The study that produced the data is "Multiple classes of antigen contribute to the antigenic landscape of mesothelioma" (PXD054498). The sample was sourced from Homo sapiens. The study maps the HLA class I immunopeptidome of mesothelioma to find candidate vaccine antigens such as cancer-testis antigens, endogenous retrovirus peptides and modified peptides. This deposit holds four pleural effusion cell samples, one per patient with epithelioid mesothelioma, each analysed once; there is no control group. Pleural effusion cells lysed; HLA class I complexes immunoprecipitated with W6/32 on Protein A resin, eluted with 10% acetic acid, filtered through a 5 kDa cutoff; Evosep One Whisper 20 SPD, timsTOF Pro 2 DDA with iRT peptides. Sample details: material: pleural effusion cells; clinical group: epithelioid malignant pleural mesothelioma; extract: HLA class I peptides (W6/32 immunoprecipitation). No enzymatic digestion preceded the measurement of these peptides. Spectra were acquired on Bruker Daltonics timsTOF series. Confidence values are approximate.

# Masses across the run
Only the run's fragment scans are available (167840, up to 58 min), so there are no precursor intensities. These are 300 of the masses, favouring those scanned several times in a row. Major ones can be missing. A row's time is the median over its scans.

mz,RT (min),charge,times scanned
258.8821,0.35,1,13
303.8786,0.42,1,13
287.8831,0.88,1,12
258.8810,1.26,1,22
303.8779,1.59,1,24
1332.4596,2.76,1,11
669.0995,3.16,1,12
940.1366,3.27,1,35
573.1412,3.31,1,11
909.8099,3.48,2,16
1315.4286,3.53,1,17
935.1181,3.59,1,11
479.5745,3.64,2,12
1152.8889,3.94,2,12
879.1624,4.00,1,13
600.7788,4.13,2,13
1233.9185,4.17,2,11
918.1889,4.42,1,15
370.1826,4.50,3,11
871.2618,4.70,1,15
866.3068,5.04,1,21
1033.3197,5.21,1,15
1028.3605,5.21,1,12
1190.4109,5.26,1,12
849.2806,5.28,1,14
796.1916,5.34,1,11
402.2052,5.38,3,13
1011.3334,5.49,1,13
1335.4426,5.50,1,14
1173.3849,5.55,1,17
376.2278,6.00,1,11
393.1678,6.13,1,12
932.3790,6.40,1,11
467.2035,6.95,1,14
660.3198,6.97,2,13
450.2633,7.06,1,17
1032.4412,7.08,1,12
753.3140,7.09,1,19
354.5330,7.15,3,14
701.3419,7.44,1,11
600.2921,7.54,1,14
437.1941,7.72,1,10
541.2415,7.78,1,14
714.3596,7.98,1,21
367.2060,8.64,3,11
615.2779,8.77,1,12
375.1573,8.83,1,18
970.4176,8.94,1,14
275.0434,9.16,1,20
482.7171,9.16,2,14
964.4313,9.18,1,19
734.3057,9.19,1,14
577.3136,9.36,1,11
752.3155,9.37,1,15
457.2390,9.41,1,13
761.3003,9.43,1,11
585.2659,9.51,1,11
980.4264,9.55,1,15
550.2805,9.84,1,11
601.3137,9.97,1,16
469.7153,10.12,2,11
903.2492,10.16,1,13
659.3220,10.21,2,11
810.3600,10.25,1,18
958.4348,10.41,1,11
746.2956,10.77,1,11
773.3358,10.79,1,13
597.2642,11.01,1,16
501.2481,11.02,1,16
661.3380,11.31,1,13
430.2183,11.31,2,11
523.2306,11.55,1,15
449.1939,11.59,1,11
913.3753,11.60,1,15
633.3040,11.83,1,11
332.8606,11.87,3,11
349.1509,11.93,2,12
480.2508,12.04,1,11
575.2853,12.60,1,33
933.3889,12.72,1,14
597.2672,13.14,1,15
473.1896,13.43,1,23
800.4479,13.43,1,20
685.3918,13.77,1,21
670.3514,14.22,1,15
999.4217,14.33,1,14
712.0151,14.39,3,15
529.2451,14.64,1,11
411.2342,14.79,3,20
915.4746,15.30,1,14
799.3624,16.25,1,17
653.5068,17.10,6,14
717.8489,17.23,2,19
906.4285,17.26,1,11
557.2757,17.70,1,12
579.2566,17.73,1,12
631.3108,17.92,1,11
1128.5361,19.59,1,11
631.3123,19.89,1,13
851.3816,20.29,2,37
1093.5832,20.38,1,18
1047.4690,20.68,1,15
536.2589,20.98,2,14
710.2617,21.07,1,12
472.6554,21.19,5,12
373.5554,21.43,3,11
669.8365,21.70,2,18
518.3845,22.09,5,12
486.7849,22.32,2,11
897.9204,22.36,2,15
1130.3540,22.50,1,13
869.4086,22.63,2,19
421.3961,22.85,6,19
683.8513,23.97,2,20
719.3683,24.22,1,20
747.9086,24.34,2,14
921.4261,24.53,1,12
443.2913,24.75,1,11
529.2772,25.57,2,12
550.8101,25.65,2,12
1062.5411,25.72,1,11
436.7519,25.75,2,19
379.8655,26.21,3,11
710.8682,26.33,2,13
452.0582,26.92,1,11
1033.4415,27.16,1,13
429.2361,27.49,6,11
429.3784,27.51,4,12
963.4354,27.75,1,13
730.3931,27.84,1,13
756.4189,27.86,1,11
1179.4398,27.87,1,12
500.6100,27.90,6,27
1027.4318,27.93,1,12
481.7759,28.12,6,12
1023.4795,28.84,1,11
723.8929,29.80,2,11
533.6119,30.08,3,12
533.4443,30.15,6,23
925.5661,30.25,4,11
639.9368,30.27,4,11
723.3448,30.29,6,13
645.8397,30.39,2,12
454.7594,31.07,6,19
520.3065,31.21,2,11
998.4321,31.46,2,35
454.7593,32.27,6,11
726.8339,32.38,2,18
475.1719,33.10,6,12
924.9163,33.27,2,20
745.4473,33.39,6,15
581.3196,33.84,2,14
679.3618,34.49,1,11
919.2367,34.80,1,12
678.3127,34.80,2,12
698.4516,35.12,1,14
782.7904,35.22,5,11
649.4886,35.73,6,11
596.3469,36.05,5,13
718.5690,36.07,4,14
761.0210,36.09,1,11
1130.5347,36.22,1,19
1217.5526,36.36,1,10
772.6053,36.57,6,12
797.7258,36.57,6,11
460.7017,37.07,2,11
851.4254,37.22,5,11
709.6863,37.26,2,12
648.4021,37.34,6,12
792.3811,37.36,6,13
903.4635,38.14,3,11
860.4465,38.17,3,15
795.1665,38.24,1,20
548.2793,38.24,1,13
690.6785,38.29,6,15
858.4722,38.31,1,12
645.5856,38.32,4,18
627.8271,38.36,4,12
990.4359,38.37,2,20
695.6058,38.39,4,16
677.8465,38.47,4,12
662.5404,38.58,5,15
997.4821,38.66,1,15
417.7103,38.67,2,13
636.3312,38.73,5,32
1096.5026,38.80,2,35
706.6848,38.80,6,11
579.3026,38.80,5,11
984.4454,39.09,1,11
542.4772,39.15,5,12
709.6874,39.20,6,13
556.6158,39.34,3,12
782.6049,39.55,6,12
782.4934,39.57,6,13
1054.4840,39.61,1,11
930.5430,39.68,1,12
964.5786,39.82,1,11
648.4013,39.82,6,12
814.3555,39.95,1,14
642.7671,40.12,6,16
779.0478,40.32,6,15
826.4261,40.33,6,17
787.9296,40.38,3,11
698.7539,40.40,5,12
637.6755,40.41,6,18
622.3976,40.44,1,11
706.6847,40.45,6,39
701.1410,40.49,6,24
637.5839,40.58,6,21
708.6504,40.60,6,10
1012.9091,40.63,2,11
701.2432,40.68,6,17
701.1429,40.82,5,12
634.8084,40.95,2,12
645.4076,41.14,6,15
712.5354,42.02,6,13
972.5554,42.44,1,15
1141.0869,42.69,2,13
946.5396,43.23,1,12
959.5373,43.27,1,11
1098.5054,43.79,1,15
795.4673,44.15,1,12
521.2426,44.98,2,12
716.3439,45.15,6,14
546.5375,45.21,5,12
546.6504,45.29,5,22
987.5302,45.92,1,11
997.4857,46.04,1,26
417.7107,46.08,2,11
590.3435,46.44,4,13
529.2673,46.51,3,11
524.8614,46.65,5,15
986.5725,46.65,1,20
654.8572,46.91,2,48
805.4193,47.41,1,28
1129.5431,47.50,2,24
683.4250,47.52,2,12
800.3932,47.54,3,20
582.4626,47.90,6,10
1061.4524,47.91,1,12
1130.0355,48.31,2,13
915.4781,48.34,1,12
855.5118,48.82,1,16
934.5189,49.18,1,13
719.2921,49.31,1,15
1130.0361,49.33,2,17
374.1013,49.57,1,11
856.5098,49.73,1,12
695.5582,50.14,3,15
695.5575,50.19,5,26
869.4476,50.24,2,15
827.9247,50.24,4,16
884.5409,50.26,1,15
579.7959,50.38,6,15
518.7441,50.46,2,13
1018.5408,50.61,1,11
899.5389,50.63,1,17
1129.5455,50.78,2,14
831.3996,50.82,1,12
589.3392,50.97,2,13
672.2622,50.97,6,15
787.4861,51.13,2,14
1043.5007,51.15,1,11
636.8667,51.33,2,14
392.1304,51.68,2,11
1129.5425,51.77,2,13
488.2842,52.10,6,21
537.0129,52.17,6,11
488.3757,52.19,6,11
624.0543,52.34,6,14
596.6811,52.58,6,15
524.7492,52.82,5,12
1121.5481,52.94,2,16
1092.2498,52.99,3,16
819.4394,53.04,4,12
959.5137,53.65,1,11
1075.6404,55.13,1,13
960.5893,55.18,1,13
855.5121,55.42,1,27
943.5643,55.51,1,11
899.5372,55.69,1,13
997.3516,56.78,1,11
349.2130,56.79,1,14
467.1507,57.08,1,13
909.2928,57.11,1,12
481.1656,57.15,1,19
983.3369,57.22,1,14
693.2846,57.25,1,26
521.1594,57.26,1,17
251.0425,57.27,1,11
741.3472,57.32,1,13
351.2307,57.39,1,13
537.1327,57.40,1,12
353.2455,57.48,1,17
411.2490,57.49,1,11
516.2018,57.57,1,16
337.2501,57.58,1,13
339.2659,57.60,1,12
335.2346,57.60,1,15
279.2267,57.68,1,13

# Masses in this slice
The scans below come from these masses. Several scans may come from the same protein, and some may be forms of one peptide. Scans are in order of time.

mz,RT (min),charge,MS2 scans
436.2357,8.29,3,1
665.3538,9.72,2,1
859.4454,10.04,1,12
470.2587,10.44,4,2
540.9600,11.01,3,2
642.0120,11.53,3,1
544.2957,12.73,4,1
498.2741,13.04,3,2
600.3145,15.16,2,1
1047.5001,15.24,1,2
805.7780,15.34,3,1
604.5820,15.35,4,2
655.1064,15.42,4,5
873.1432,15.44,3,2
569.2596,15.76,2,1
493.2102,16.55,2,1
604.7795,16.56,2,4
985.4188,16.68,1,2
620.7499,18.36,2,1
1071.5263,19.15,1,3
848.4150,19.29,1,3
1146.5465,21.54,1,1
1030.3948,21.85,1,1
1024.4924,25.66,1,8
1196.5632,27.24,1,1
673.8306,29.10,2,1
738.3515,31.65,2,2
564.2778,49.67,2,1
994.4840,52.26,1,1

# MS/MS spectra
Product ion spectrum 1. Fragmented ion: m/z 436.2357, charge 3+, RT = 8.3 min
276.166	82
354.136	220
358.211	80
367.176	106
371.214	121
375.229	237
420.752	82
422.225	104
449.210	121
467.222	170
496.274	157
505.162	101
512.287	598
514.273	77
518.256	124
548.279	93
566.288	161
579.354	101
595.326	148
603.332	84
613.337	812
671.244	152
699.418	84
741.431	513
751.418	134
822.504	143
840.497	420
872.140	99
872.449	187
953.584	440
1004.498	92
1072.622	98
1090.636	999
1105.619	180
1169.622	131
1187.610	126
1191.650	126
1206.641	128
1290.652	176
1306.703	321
Peptide: TDHLVKTHTRV, 0.90
Peak labels: 354.136 -> b3, 358.211 -> y3-NH3, 371.214 -> y6++, 375.229 -> y3, 420.752 -> y7++, 449.210 -> b4-H2O, 467.222 -> b4, 512.287 -> y4, 548.279 -> b5-H2O, 566.288 -> b5, 595.326 -> b10++, 603.332 -> y10++, 613.337 -> y5, 741.431 -> y6, 822.504 -> y7-H2O, 840.497 -> y7, 953.584 -> y8, 1072.622 -> y9-H2O, 1090.636 -> y9, 1306.703 -> precursor

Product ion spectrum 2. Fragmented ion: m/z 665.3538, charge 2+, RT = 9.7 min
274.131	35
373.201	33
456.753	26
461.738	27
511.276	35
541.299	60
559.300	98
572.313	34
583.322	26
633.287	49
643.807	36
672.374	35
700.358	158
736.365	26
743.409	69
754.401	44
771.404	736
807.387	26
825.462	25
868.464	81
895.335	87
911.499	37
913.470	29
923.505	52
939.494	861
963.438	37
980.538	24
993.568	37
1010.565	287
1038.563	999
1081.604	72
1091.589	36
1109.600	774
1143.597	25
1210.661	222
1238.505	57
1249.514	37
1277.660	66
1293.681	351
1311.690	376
Peptide: SVQRTQAPAVATT, 0.99
Peak labels: 274.131 -> y3-H2O, 373.201 -> y4-H2O, 461.738 -> b9-NH3++, 511.276 -> b10-NH3++, 541.299 -> y6-H2O, 559.300 -> y6, 572.313 -> b5, 672.374 -> a6, 700.358 -> b6, 743.409 -> a7, 754.401 -> b7-NH3, 771.404 -> b7, 868.464 -> b8, 911.499 -> a9, 939.494 -> b9, 1010.565 -> a10, 1038.563 -> b10, 1081.604 -> a11, 1091.589 -> b11-H2O, 1109.600 -> b11, 1143.597 -> y11, 1210.661 -> b12

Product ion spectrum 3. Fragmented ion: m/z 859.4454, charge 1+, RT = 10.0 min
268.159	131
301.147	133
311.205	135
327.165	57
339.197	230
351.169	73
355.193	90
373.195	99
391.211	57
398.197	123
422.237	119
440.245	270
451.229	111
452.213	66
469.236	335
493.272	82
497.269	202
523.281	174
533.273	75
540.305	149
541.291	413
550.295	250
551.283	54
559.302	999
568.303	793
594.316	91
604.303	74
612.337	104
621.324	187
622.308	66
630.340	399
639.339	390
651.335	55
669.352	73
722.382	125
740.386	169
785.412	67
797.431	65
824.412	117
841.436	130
Compared with scan 2, this peptide measures about 470.25 Da lighter. Recurring here: that scan's y6. Moved by the same mass: scan 2's b7 to 301.147 (b3 here), b9 to 469.236 (b5 here), b10 to 568.303 (b6 here), b11 to 639.339 (b7 here).
Peptide: TQAPAVATT, 0.99
Peak labels: 268.159 -> internal PAV, 301.147 -> b3, 339.197 -> internal APAV, 391.211 -> y4, 398.197 -> b4, 440.245 -> internal PAVAT, 451.229 -> b5-H2O, 452.213 -> b5-NH3, 469.236 -> b5, 540.305 -> a6, 541.291 -> y6-H2O, 550.295 -> b6-H2O, 559.302 -> y6, 568.303 -> b6, 621.324 -> b7-H2O, 622.308 -> b7-NH3, 630.340 -> y7, 639.339 -> b7, 722.382 -> b8-H2O, 740.386 -> b8, 841.436 -> precursor-H2O

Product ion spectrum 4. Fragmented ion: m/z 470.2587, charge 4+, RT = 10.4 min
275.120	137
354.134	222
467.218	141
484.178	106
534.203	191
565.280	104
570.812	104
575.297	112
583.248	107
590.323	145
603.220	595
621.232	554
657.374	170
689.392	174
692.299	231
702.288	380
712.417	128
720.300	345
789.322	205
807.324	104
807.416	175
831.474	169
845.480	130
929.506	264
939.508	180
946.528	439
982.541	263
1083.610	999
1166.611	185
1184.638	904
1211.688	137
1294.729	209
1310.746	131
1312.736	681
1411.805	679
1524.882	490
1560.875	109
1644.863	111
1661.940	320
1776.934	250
Relative to scan 1, the neutral mass is about 571.32 Da heavier. Shared peaks include scan 1's b3 and b4. Shifted by that mass: that scan's y3 to 946.528 (y8 here), y4 to 1083.610 (y9 here), y5 to 1184.638 (y10 here), y6 to 1312.736 (y11 here), y7 to 1411.805 (y12 here).
Peptide: TDHLVKTHTRVSVQRT, 0.99
Peak labels: 354.134 -> b3, 467.218 -> b4, 590.323 -> y5, 689.392 -> y6, 831.474 -> y14++, 845.480 -> y7, 929.506 -> y8-NH3, 939.508 -> precursor++, 946.528 -> y8, 1083.610 -> y9, 1166.611 -> y10-H2O, 1184.638 -> y10, 1294.729 -> y11-H2O, 1312.736 -> y11, 1411.805 -> y12, 1524.882 -> y13, 1644.863 -> y14-NH3, 1661.940 -> y14, 1776.934 -> y15
Apparently also in the isolation window: HHSDGSVSL, charge 2, m/z 469.72; its peaks: 275.120 -> b2, 534.203 -> b5, 621.232 -> b6, 720.300 -> b7, 807.324 -> b8

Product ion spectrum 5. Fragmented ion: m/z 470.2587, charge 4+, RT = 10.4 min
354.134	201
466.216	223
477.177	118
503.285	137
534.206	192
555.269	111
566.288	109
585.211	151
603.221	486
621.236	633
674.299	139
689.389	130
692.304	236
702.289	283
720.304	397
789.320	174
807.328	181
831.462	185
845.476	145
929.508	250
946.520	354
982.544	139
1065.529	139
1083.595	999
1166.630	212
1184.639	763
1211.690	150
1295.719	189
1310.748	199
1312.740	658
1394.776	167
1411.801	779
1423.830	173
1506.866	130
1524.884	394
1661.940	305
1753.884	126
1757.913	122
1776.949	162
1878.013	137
The same precursor as scan 4 and at about the same time. The peaks in common include scan 4's y9, y10, y11, y12, y13, y14, y14++ and y15.
Peptide: TDHLVKTHTRVSVQRT, 0.99
Peak labels: 354.134 -> b3, 503.285 -> y4, 566.288 -> b5, 689.389 -> y6, 831.462 -> y14++, 845.476 -> y7, 929.508 -> y8-NH3, 946.520 -> y8, 1083.595 -> y9, 1166.630 -> y10-H2O, 1184.639 -> y10, 1295.719 -> y11-NH3, 1312.740 -> y11, 1394.776 -> y12-NH3, 1411.801 -> y12, 1506.866 -> y13-H2O, 1524.884 -> y13, 1661.940 -> y14, 1776.949 -> y15, 1878.013 -> precursor
Apparently also in the isolation window: HHSDGSVSL, charge 2, m/z 469.72; its peaks: 477.177 -> b4, 534.206 -> b5, 621.236 -> b6, 720.304 -> b7, 807.328 -> b8

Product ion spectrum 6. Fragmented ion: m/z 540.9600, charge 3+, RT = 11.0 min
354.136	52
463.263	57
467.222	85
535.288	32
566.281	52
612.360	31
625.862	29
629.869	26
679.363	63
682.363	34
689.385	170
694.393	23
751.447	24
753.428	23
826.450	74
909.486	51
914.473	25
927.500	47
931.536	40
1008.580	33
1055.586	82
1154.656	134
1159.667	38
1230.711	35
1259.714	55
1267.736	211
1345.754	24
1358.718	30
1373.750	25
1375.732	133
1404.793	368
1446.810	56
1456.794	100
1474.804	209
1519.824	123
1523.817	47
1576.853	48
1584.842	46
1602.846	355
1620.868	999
Against scan 4, this peptide measures about 257.15 Da lighter. Shared peaks include that scan's b3 and b4. Moved by the same mass: that scan's y8 to 689.385 (y6 here), y9 to 826.450 (y7 here), y10 to 927.500 (y8 here), y11 to 1055.586 (y9 here), y12 to 1154.656 (y10 here).
Peptide: TDHLVKTHTRVSVQ, 0.99
Peak labels: 354.136 -> b3, 467.222 -> b4, 535.288 -> precursor-NH3+++, 566.281 -> b5, 625.862 -> y11-NH3++, 679.363 -> b12-H2O++, 689.385 -> y6, 694.393 -> b6, 826.450 -> y7, 909.486 -> y8-H2O, 914.473 -> b8-H2O, 927.500 -> y8, 1055.586 -> y9, 1154.656 -> y10, 1267.736 -> y11, 1358.718 -> b12-NH3, 1375.732 -> b12, 1404.793 -> y12, 1446.810 -> a13, 1456.794 -> b13-H2O, 1474.804 -> b13, 1519.824 -> y13, 1620.868 -> precursor

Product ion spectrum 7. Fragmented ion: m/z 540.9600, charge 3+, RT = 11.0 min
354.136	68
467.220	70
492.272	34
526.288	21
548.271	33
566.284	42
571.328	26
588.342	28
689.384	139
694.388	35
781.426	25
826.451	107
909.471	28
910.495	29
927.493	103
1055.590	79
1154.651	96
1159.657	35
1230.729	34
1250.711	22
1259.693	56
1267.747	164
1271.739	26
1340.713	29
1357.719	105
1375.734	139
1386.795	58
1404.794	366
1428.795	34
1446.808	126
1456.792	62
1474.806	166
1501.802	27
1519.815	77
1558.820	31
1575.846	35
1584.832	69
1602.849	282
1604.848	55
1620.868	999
The same precursor as scan 6 and at about the same time. Recurring here: scan 6's y6, y7, y8, y9, y10, y11, y12 and y13.
Peptide: TDHLVKTHTRVSVQ, 0.99
Peak labels: 354.136 -> b3, 467.220 -> b4, 548.271 -> b5-H2O, 566.284 -> b5, 571.328 -> y5-NH3, 588.342 -> y5, 689.384 -> y6, 694.388 -> b6, 826.451 -> y7, 909.471 -> y8-H2O, 927.493 -> y8, 1055.590 -> y9, 1154.651 -> y10, 1250.711 -> y11-NH3, 1267.747 -> y11, 1357.719 -> b12-H2O, 1375.734 -> b12, 1386.795 -> y12-H2O, 1404.794 -> y12, 1446.808 -> a13, 1456.792 -> b13-H2O, 1474.806 -> b13, 1501.802 -> y13-H2O, 1519.815 -> y13, 1620.868 -> precursor

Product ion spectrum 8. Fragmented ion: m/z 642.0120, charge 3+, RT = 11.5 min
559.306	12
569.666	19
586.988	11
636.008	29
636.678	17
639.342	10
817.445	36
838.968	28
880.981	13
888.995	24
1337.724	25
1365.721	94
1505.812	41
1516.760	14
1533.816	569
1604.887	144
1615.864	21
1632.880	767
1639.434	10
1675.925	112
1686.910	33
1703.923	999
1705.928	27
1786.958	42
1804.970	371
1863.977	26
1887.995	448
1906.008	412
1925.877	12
Relative to scan 2, this peptide measures about 594.32 Da heavier. Recurring here: that scan's y6. Shifted by that mass: that scan's b7 to 1365.721 (b12 here), b9 to 1533.816 (b14 here), b10 to 1632.880 (b15 here), b11 to 1703.923 (b16 here), b12 to 1804.970 (b17 here).
Peptide: THTRVSVQRTQAPAVATT, 0.90
Peak labels: 559.306 -> y6, 636.008 -> precursor-H2O+++, 639.342 -> b11-NH3++, 1337.724 -> a12, 1365.721 -> b12, 1505.812 -> a14, 1533.816 -> b14, 1604.887 -> a15, 1615.864 -> b15-NH3, 1632.880 -> b15, 1675.925 -> a16, 1703.923 -> b16, 1786.958 -> b17-H2O, 1804.970 -> b17

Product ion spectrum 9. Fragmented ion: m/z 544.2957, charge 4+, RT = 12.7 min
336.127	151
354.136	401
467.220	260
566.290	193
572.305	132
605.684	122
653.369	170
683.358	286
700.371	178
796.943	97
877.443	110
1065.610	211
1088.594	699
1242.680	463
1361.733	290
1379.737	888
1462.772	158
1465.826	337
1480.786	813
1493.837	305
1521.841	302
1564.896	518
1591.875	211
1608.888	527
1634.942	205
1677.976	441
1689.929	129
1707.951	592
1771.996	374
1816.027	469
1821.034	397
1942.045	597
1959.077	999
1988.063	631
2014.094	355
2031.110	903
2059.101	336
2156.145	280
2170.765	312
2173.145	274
Against scan 4, the neutral mass is about 296.15 Da heavier. Recurring here: scan 4's b3 and b4. Shifted by that mass: that scan's y8 to 1242.680 (y11 here), y9 to 1379.737 (y12 here), y10 to 1480.786 (y13 here), y11 to 1608.888 (y14 here), y12 to 1707.951 (y15 here).
Peptide: TDHLVKTHTRVSVQRTQAP, 0.99
Peak labels: 336.127 -> b3-H2O, 354.136 -> b3, 467.220 -> b4, 566.290 -> b5, 572.305 -> y5, 653.369 -> y17+++, 700.371 -> y6, 1242.680 -> y11, 1361.733 -> y12-H2O, 1379.737 -> y12, 1462.772 -> y13-H2O, 1480.786 -> y13, 1608.888 -> y14, 1689.929 -> y15-H2O, 1707.951 -> y15, 1821.034 -> y16, 1988.063 -> b17, 2031.110 -> a18, 2059.101 -> b18

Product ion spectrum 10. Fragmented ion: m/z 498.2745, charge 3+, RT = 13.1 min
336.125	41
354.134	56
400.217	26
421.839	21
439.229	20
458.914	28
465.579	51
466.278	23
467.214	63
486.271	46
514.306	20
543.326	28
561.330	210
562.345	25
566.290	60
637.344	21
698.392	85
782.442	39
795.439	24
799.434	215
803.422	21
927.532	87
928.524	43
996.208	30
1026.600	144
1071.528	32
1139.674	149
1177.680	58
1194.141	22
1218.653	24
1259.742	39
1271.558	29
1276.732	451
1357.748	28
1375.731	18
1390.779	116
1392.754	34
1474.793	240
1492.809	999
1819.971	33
Against scan 6, the neutral mass is about 128.06 Da lighter. Recurring here: that scan's b3, b4, b5 and b12. Shifted by that mass: scan 6's y6 to 561.330 (y5 here), y7 to 698.392 (y6 here), y8 to 799.434 (y7 here), y9 to 927.532 (y8 here), y10 to 1026.600 (y9 here).
Peptide: TDHLVKTHTRVSV, 0.99
Peak labels: 336.125 -> b3-H2O, 354.134 -> b3, 400.217 -> y7++, 439.229 -> a4, 466.278 -> internal VKTH, 467.214 -> b4, 543.326 -> y5-H2O, 561.330 -> y5, 566.290 -> b5, 698.392 -> y6, 795.439 -> b7, 799.434 -> y7, 927.532 -> y8, 928.524 -> y8 M+1, 1026.600 -> y9, 1139.674 -> y10, 1259.742 -> y11-NH3, 1276.732 -> y11, 1357.748 -> b12-H2O, 1375.731 -> b12, 1492.809 -> precursor

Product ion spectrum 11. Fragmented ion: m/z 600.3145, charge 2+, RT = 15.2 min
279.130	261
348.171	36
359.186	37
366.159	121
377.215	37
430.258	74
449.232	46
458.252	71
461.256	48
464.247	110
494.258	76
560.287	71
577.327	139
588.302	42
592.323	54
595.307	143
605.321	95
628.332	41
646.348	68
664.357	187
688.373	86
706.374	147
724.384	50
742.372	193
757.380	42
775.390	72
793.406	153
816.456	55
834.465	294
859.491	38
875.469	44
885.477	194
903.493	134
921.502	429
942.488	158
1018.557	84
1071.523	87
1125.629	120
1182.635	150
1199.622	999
Peptide: KETVFTKSPY, 0.99
Peak labels: 279.130 -> y2, 359.186 -> b3, 366.159 -> y3, 377.215 -> internal FTK, 430.258 -> a4, 449.232 -> internal TVFT, 458.252 -> b4, 461.256 -> b8++, 464.247 -> internal FTKS, 494.258 -> y4, 577.327 -> a5, 588.302 -> b5-NH3, 595.307 -> y5, 605.321 -> b5, 688.373 -> b6-H2O, 706.374 -> b6, 724.384 -> y6-H2O, 742.372 -> y6, 816.456 -> b7-H2O, 834.465 -> b7, 903.493 -> b8-H2O, 921.502 -> b8, 942.488 -> y8, 1018.557 -> b9, 1071.523 -> y9, 1199.622 -> precursor

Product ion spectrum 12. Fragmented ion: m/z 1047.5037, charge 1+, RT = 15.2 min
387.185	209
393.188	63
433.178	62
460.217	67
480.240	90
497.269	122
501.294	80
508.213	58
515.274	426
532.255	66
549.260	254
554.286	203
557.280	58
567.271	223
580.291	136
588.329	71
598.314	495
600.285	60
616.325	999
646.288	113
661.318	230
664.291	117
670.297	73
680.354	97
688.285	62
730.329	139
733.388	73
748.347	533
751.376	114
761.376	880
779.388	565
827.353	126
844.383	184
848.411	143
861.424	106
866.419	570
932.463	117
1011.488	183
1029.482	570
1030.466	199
Peptide: DAISKTYSY, 0.90
Peak labels: 387.185 -> b4, 480.240 -> internal SKTY, 497.269 -> b5-H2O, 515.274 -> b5, 588.329 -> a6, 598.314 -> b6-H2O, 616.325 -> b6, 661.318 -> y5, 730.329 -> y6-H2O, 748.347 -> y6, 761.376 -> b7-H2O, 779.388 -> b7, 848.411 -> b8-H2O, 861.424 -> y7, 866.419 -> b8, 932.463 -> y8, 1029.482 -> precursor-H2O, 1030.466 -> precursor-NH3

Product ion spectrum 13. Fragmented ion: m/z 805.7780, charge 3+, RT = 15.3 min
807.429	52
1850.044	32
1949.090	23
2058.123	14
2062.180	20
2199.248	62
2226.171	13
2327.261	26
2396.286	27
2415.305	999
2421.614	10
Compared with scan 9, the neutral mass is about 241.16 Da heavier. Shifted by that mass: scan 9's y14 to 1850.044 (y17 here), y15 to 1949.090 (y18 here), y16 to 2062.180 (y19 here).
Peptide: TDHLVKTHTRVSVQRTQAPAVA, 0.60
Peak labels: 1850.044 -> y17, 1949.090 -> y18, 2062.180 -> y19, 2199.248 -> y20, 2415.305 -> precursor

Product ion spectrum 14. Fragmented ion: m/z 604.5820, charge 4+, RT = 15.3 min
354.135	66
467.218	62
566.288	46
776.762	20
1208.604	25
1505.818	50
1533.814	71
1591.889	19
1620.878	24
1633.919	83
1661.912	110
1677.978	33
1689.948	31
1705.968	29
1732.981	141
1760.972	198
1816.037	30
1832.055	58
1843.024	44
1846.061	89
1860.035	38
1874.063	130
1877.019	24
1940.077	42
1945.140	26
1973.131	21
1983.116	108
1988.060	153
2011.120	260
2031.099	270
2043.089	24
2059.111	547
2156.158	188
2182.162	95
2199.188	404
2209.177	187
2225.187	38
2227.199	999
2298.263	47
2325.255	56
Compared with scan 9, this peptide measures about 241.15 Da heavier. Recurring here: scan 9's b3, b4, b5, b17 and b18. Moved by the same mass: that scan's y12 to 1620.878 (y15 here).
Peptide: TDHLVKTHTRVSVQRTQAPAVA, 0.90
Peak labels: 354.135 -> b3, 467.218 -> b4, 566.288 -> b5, 1620.878 -> y15, 1832.055 -> y17-H2O, 1843.024 -> b16-NH3, 1860.035 -> b16, 1988.060 -> b17, 2031.099 -> a18, 2059.111 -> b18, 2156.158 -> b19, 2182.162 -> y20-NH3, 2199.188 -> y20, 2209.177 -> b20-H2O, 2227.199 -> b20

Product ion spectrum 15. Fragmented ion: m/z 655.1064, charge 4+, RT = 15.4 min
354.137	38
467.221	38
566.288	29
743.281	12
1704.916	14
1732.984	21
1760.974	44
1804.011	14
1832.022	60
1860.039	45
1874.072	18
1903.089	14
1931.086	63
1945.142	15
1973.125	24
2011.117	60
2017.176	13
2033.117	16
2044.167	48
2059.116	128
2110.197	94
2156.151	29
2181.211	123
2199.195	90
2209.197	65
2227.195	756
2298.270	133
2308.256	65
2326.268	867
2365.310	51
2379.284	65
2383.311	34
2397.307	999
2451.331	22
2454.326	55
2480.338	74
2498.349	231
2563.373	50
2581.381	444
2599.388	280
Against scan 14, the neutral mass is about 202.10 Da heavier. The peaks in common include scan 14's b3, b4, b5, b16, b18, b19 and b20.
Peptide: TDHLVKTHTRVSVQRTQAPAVATT, 0.90
Peak labels: 354.137 -> b3, 467.221 -> b4, 566.288 -> b5, 1832.022 -> a16, 1860.039 -> b16, 2059.116 -> b18, 2156.151 -> b19, 2199.195 -> a20, 2209.197 -> b20-H2O, 2227.195 -> b20, 2298.270 -> a21, 2308.256 -> b21-H2O, 2326.268 -> b21, 2379.284 -> b22-H2O, 2383.311 -> y22-H2O, 2397.307 -> b22, 2480.338 -> b23-H2O, 2498.349 -> b23

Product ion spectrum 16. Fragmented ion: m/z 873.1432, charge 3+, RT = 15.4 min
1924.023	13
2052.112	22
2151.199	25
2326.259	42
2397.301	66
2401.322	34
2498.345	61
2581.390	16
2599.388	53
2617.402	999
The same neutral mass as scan 15, at another charge and at about the same time. Recurring here: scan 15's b21, b22 and b23.
Peptide: TDHLVKTHTRVSVQRTQAPAVATT, 0.90
Peak labels: 1924.023 -> y18, 2052.112 -> y19, 2151.199 -> y20, 2326.259 -> b21, 2397.301 -> b22, 2401.322 -> y22, 2498.345 -> b23, 2617.402 -> precursor

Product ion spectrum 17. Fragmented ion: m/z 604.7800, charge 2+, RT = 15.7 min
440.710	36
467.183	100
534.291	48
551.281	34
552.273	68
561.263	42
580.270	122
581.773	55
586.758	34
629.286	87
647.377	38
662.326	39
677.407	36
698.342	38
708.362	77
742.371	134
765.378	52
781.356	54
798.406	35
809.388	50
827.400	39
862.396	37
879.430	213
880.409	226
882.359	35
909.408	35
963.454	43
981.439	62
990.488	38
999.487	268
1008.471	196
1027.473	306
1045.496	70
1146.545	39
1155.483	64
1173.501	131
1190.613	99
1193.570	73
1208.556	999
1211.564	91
Peptide: AEEHLKGDFY, 0.99
Peak labels: 440.710 -> b8++, 467.183 -> b4, 552.273 -> a5, 580.270 -> b5, 629.286 -> y5, 708.362 -> b6, 742.371 -> y6, 765.378 -> b7, 862.396 -> b8-H2O, 879.430 -> y7, 880.409 -> b8, 999.487 -> a9, 1008.471 -> y8, 1027.473 -> b9, 1208.556 -> precursor

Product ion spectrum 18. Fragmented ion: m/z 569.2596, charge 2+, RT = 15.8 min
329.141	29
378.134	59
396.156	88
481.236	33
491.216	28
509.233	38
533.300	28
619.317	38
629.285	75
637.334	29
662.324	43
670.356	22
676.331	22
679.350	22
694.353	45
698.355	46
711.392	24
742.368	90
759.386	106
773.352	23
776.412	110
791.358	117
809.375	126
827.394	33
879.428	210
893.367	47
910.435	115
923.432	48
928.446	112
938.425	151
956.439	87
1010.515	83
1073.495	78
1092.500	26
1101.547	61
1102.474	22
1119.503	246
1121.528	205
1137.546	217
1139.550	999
Against scan 17, this peptide measures about 71.04 Da lighter. Recurring here: that scan's y5, y6 and y7. Moved by the same mass: that scan's b5 to 509.233 (b4 here), b6 to 637.334 (b5 here), b7 to 694.353 (b6 here), b8 to 809.375 (b7 here), b9 to 956.439 (b8 here).
Peptide: EEHLKGDFY, 0.99
Peak labels: 329.141 -> y2, 378.134 -> b3-H2O, 396.156 -> b3, 481.236 -> a4, 491.216 -> b4-H2O, 509.233 -> b4, 619.317 -> b5-H2O, 629.285 -> y5, 637.334 -> b5, 676.331 -> b6-H2O, 694.353 -> b6, 742.368 -> y6, 791.358 -> b7-H2O, 809.375 -> b7, 879.428 -> y7, 928.446 -> a8, 938.425 -> b8-H2O, 956.439 -> b8

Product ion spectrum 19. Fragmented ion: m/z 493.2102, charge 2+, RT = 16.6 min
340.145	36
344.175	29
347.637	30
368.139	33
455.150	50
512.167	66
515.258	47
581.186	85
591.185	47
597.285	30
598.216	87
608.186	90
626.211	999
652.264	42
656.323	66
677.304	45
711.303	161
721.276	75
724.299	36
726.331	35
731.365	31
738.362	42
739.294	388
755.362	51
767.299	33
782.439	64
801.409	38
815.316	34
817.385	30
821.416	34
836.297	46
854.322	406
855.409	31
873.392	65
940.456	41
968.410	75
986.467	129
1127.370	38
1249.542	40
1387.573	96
Peptide: SHDDGNIDL, 0.99
Peak labels: 455.150 -> b4, 512.167 -> b5, 598.216 -> a6, 626.211 -> b6, 711.303 -> a7, 721.276 -> b7-H2O, 739.294 -> b7, 836.297 -> b8-H2O, 854.322 -> b8

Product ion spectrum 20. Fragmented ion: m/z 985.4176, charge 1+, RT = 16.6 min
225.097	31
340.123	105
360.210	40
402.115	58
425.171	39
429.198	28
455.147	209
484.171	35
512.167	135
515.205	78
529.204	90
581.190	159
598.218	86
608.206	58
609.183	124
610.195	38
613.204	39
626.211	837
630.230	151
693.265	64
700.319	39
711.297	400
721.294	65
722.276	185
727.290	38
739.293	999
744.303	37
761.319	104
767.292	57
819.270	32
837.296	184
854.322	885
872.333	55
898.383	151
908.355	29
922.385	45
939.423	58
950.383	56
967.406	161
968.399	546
The same neutral mass as scan 19, at another charge and at about the same time. Shared peaks include that scan's b4, b5, b6, b7 and b8.
Peptide: SHDDGNIDL, 0.99
Peak labels: 225.097 -> b2, 340.123 -> b3, 360.210 -> y3, 455.147 -> b4, 484.171 -> a5, 512.167 -> b5, 598.218 -> a6, 608.206 -> b6-H2O, 609.183 -> b6-NH3, 610.195 -> b6-NH3 M+1, 626.211 -> b6, 711.297 -> a7, 721.294 -> b7-H2O, 722.276 -> b7-NH3, 739.293 -> b7, 744.303 -> y7-NH3, 761.319 -> y7, 837.296 -> b8-NH3, 854.322 -> b8, 898.383 -> y8, 967.406 -> precursor-H2O, 968.399 -> precursor-NH3

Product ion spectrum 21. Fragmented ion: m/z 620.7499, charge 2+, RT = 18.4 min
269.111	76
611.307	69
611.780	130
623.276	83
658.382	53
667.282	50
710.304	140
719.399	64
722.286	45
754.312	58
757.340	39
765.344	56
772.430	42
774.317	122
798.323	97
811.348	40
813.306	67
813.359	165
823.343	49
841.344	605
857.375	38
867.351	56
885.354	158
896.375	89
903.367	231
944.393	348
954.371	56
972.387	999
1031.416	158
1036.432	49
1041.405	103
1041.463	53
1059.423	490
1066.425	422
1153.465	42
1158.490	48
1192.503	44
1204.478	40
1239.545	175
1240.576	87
Peptide: SSYERSMMSY, 0.99
Peak labels: 269.111 -> y2, 623.276 -> b5, 710.304 -> b6, 774.317 -> y6, 813.359 -> a7, 823.343 -> b7-H2O, 841.344 -> b7, 885.354 -> y7-H2O, 903.367 -> y7, 944.393 -> a8, 954.371 -> b8-H2O, 972.387 -> b8, 1031.416 -> a9, 1041.405 -> b9-H2O, 1059.423 -> b9, 1066.425 -> y8, 1153.465 -> y9

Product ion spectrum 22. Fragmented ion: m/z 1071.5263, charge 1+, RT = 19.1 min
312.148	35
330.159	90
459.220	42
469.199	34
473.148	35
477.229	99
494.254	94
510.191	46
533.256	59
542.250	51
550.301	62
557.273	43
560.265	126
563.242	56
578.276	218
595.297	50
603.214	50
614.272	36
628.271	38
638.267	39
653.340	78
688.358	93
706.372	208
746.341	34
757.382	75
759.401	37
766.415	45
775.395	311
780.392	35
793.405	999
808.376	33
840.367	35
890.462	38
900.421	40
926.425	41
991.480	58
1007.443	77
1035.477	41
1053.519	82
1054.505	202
Compared with scan 11, the neutral mass is about 128.10 Da lighter. Shared peaks include scan 11's y4 and y5. Shifted by that mass: scan 11's b4 to 330.159 (b3 here), b5 to 477.229 (b4 here), b6 to 578.276 (b5 here), b7 to 706.372 (b6 here), b8 to 793.405 (b7 here).
Peptide: ETVFTKSPY, 0.99
Peak labels: 330.159 -> b3, 459.220 -> b4-H2O, 477.229 -> b4, 494.254 -> y4, 560.265 -> b5-H2O, 578.276 -> b5, 595.297 -> y5, 688.358 -> b6-H2O, 706.372 -> b6, 775.395 -> b7-H2O, 793.405 -> b7, 890.462 -> b8, 1053.519 -> precursor-H2O, 1054.505 -> precursor-NH3

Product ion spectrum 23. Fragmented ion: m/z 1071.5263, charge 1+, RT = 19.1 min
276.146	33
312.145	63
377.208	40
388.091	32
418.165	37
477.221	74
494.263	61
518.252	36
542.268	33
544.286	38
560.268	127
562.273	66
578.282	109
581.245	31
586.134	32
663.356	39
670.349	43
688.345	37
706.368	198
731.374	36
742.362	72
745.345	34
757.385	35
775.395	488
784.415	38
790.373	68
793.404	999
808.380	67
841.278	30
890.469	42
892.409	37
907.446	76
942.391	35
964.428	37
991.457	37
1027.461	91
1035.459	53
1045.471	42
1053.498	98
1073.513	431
Same precursor as scan 22 and at about the same time. The peaks in common include scan 22's b4, b5, b6, b7, b8 and y4.
Peptide: ETVFTKSPY, 0.99
Peak labels: 477.221 -> b4, 494.263 -> y4, 560.268 -> b5-H2O, 578.282 -> b5, 688.345 -> b6-H2O, 706.368 -> b6, 742.362 -> y6, 775.395 -> b7-H2O, 793.404 -> b7, 890.469 -> b8, 1053.498 -> precursor-H2O

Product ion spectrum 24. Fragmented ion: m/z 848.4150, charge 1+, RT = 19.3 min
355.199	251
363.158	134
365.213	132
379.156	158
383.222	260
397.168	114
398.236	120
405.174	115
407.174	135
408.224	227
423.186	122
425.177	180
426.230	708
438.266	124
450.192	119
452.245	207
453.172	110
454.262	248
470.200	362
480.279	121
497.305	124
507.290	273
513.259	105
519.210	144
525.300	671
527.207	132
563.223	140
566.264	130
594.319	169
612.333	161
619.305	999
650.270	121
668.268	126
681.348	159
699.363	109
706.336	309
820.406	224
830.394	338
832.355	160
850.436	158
Peptide: AASPVVSSM, 0.99
Peak labels: 355.199 -> internal ASPV, 383.222 -> internal SPVV, 398.236 -> a5, 405.174 -> y4-H2O, 408.224 -> b5-H2O, 423.186 -> y4, 426.230 -> b5, 497.305 -> a6, 507.290 -> b6-H2O, 525.300 -> b6, 594.319 -> b7-H2O, 612.333 -> b7, 619.305 -> y6, 681.348 -> b8-H2O, 699.363 -> b8, 706.336 -> y7, 830.394 -> precursor-H2O

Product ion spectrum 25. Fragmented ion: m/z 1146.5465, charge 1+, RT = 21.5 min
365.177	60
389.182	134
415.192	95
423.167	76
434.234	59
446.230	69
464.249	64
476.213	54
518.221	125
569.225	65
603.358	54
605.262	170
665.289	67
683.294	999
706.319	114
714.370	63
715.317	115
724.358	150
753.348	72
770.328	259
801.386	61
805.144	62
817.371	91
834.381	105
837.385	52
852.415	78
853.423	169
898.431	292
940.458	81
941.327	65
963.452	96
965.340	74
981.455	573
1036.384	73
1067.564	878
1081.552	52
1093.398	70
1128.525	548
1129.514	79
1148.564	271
Peptide: FTKSPYQEF, 0.99
Peak labels: 389.182 -> internal PYQ, 446.230 -> b4-H2O, 464.249 -> b4, 476.213 -> internal SPYQ, 518.221 -> internal PYQE, 569.225 -> y4-NH3, 665.289 -> y5-H2O, 683.294 -> y5, 724.358 -> b6, 770.328 -> y6, 852.415 -> b7, 898.431 -> y7, 963.452 -> b8-H2O, 981.455 -> b8, 1128.525 -> precursor-H2O, 1129.514 -> precursor-NH3

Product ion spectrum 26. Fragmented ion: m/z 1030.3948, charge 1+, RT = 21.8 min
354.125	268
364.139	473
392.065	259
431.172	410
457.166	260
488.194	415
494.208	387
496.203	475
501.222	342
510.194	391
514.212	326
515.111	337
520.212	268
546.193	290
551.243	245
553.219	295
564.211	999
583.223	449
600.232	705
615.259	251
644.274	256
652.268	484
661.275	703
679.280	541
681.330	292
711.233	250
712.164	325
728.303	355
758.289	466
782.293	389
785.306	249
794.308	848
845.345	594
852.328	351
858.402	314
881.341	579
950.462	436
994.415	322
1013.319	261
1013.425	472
Peptide: ETAETFDSM, 0.99
Peak labels: 431.172 -> b4, 514.212 -> b5-H2O, 600.232 -> y5, 661.275 -> b6-H2O, 679.280 -> b6, 782.293 -> y7-H2O, 794.308 -> b7, 881.341 -> b8

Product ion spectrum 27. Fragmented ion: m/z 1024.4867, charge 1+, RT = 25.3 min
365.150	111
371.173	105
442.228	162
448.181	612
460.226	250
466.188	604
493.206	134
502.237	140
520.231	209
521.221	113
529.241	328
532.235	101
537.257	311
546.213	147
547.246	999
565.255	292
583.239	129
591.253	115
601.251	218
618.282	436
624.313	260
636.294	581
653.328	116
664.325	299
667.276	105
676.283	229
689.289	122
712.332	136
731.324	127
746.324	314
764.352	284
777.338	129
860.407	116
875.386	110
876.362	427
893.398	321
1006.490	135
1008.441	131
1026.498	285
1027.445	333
Peptide: SYNTVAQEL, 0.99
Peak labels: 365.150 -> b3, 442.228 -> y4-H2O, 448.181 -> b4-H2O, 460.226 -> y4, 466.188 -> b4, 537.257 -> a5, 547.246 -> b5-H2O, 565.255 -> b5, 618.282 -> b6-H2O, 636.294 -> b6, 746.324 -> b7-H2O, 764.352 -> b7, 875.386 -> b8-H2O, 876.362 -> b8-NH3, 893.398 -> b8, 1006.490 -> precursor-H2O

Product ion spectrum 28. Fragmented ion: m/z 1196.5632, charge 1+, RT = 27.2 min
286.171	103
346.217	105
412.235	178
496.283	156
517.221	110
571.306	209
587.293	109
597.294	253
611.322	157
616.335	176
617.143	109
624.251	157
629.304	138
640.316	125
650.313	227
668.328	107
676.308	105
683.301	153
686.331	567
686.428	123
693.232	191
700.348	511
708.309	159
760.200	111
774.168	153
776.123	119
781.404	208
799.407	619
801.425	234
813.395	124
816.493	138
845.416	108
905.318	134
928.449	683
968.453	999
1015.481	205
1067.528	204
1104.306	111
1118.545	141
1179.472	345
Peptide: EVPSTTALESY, 0.99
Peak labels: 286.171 -> internal TAL, 571.306 -> internal PSTTAL, 597.294 -> b6-H2O, 668.328 -> b7-H2O, 683.301 -> y6, 686.331 -> b7, 781.404 -> b8-H2O, 799.407 -> b8, 928.449 -> b9, 968.453 -> y9, 1015.481 -> b10, 1067.528 -> y10

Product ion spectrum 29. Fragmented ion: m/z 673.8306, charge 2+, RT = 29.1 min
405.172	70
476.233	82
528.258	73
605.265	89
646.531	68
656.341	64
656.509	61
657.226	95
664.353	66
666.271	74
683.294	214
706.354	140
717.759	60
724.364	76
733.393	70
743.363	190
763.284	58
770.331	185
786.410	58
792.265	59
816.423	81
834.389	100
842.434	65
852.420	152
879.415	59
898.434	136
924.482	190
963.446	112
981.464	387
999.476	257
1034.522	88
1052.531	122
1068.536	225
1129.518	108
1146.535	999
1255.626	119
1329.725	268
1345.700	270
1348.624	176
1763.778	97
Compared with scan 25, the neutral mass is about 200.11 Da heavier. The peaks in common include scan 25's y5, y6 and y7. Shifted by that mass: scan 25's b4 to 664.353 (b6 here), b6 to 924.482 (b8 here), b7 to 1052.531 (b9 here).
Peptide: TVFTKSPYQEF, 0.99
Peak labels: 405.172 -> y3-H2O, 664.353 -> b6, 666.271 -> y5-NH3, 683.294 -> y5, 770.331 -> y6, 898.434 -> y7, 924.482 -> b8, 981.464 -> y8-H2O, 999.476 -> y8, 1034.522 -> b9-H2O, 1052.531 -> b9, 1129.518 -> y9-NH3, 1146.535 -> y9

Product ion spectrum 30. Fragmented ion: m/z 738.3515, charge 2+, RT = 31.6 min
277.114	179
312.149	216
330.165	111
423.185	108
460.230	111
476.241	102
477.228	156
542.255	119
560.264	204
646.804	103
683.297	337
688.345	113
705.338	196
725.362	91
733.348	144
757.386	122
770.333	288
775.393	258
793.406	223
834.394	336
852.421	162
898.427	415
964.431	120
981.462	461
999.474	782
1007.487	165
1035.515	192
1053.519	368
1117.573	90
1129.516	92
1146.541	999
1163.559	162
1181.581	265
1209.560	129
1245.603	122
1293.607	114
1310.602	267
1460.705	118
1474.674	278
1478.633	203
Compared with scan 29, this peptide measures about 129.04 Da heavier. Shared peaks include scan 29's y5, y6, y7, y8 and y9. Shifted by that mass: that scan's b6 to 793.406 (b7 here), b8 to 1053.519 (b9 here), b9 to 1181.581 (b10 here).
Peptide: ETVFTKSPYQEF, 0.99
Peak labels: 277.114 -> y2-H2O, 330.165 -> b3, 423.185 -> y3, 476.241 -> internal KSPY, 477.228 -> b4, 560.264 -> b5-H2O, 646.804 -> b11-H2O++, 683.297 -> y5, 770.333 -> y6, 775.393 -> b7-H2O, 793.406 -> b7, 898.427 -> y7, 981.462 -> y8-H2O, 999.474 -> y8, 1035.515 -> b9-H2O, 1053.519 -> b9, 1129.516 -> y9-NH3, 1146.541 -> y9, 1163.559 -> b10-H2O, 1181.581 -> b10, 1245.603 -> y10, 1293.607 -> b11-NH3

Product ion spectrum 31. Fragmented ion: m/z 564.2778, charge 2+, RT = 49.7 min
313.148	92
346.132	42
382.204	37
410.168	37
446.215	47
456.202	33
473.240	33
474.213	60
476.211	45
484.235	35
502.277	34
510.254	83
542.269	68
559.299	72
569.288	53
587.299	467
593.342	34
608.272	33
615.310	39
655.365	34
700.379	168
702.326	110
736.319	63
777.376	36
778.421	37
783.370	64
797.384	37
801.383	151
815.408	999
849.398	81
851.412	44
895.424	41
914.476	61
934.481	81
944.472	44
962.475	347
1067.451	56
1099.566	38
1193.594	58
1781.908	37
Peptide: KESEIIDFF, 0.99
Peak labels: 313.148 -> y2, 410.168 -> y3-H2O, 446.215 -> a4, 456.202 -> b4-H2O, 474.213 -> b4, 559.299 -> a5, 569.288 -> b5-H2O, 587.299 -> b5, 700.379 -> b6, 783.370 -> y6, 797.384 -> b7-H2O, 815.408 -> b7, 934.481 -> a8, 944.472 -> b8-H2O, 962.475 -> b8

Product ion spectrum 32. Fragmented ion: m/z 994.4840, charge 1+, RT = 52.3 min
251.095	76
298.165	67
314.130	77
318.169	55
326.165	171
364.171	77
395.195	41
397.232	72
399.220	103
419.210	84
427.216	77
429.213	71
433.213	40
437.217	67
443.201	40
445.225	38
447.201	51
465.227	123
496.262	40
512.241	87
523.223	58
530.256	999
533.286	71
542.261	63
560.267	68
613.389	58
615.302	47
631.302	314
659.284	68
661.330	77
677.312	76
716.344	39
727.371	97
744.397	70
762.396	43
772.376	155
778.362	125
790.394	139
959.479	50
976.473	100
Peptide: SYLTPDLW, 0.99
Peak labels: 251.095 -> b2, 314.130 -> internal TPD, 318.169 -> y2, 326.165 -> internal PDL, 364.171 -> b3, 427.216 -> internal LTPD, 433.213 -> y3, 465.227 -> b4, 512.241 -> y4-H2O, 530.256 -> y4, 631.302 -> y5, 659.284 -> b6-H2O, 677.312 -> b6, 744.397 -> y6, 762.396 -> a7, 772.376 -> b7-H2O, 790.394 -> b7, 976.473 -> precursor-H2O

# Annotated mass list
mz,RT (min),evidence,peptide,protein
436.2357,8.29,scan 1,TDHLVKTHTRV,RPS2
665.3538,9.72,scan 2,SVQRTQAPAVATT,RPS2
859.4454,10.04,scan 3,TQAPAVATT,RPS2
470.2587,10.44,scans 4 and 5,TDHLVKTHTRVSVQRT,RPS2
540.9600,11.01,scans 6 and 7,TDHLVKTHTRVSVQ,RPS2
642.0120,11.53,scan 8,THTRVSVQRTQAPAVATT,RPS2
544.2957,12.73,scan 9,TDHLVKTHTRVSVQRTQAP,RPS2
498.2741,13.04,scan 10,TDHLVKTHTRVSV,RPS2
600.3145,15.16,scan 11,KETVFTKSPY,RPS2
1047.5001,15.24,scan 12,DAISKTYSY,RPS2
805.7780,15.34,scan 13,TDHLVKTHTRVSVQRTQAPAVA (uncertain),"RPS2, if the peptide is right"
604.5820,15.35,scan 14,TDHLVKTHTRVSVQRTQAPAVA,RPS2
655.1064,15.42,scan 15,TDHLVKTHTRVSVQRTQAPAVATT,RPS2
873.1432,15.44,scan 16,TDHLVKTHTRVSVQRTQAPAVATT,RPS2
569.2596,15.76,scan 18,EEHLKGDFY,SON
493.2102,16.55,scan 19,SHDDGNIDL,SON
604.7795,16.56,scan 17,AEEHLKGDFY,SON
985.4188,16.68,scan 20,SHDDGNIDL,SON
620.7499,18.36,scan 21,SSYERSMMSY,SON
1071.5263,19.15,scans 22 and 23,ETVFTKSPY,RPS2
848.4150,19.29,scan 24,AASPVVSSM,SON
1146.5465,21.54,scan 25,FTKSPYQEF,RPS2
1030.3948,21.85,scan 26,ETAETFDSM,SON
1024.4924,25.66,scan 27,SYNTVAQEL,SON
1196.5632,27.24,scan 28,EVPSTTALESY,SON
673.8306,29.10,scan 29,TVFTKSPYQEF,RPS2
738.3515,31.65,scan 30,ETVFTKSPYQEF,RPS2
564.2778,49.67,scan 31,KESEIIDFF,RPS2
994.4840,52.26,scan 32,SYLTPDLW,RPS2

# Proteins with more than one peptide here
- Scans 1, 2, 3, 4, 5, 6, 7, 8, 9, 10, 11, 12, 14, 15, 16, 22, 23, 25, 29, 30, 31 and 32: 18 peptides of Small ribosomal subunit protein uS5 (RPS2, P15880). These scans cover residues 89-97 and 242-293 of its 293 residues. Scan 13 may belong here too.
- Scans 17, 18, 19, 20, 21, 24, 26, 27 and 28: 8 peptides of Protein SON (SON, P18583). These scans cover residues 142-150, 674-691, 1011-1020, 1307-1315, 1515-1524 and 1767-1775 of its 2426 residues.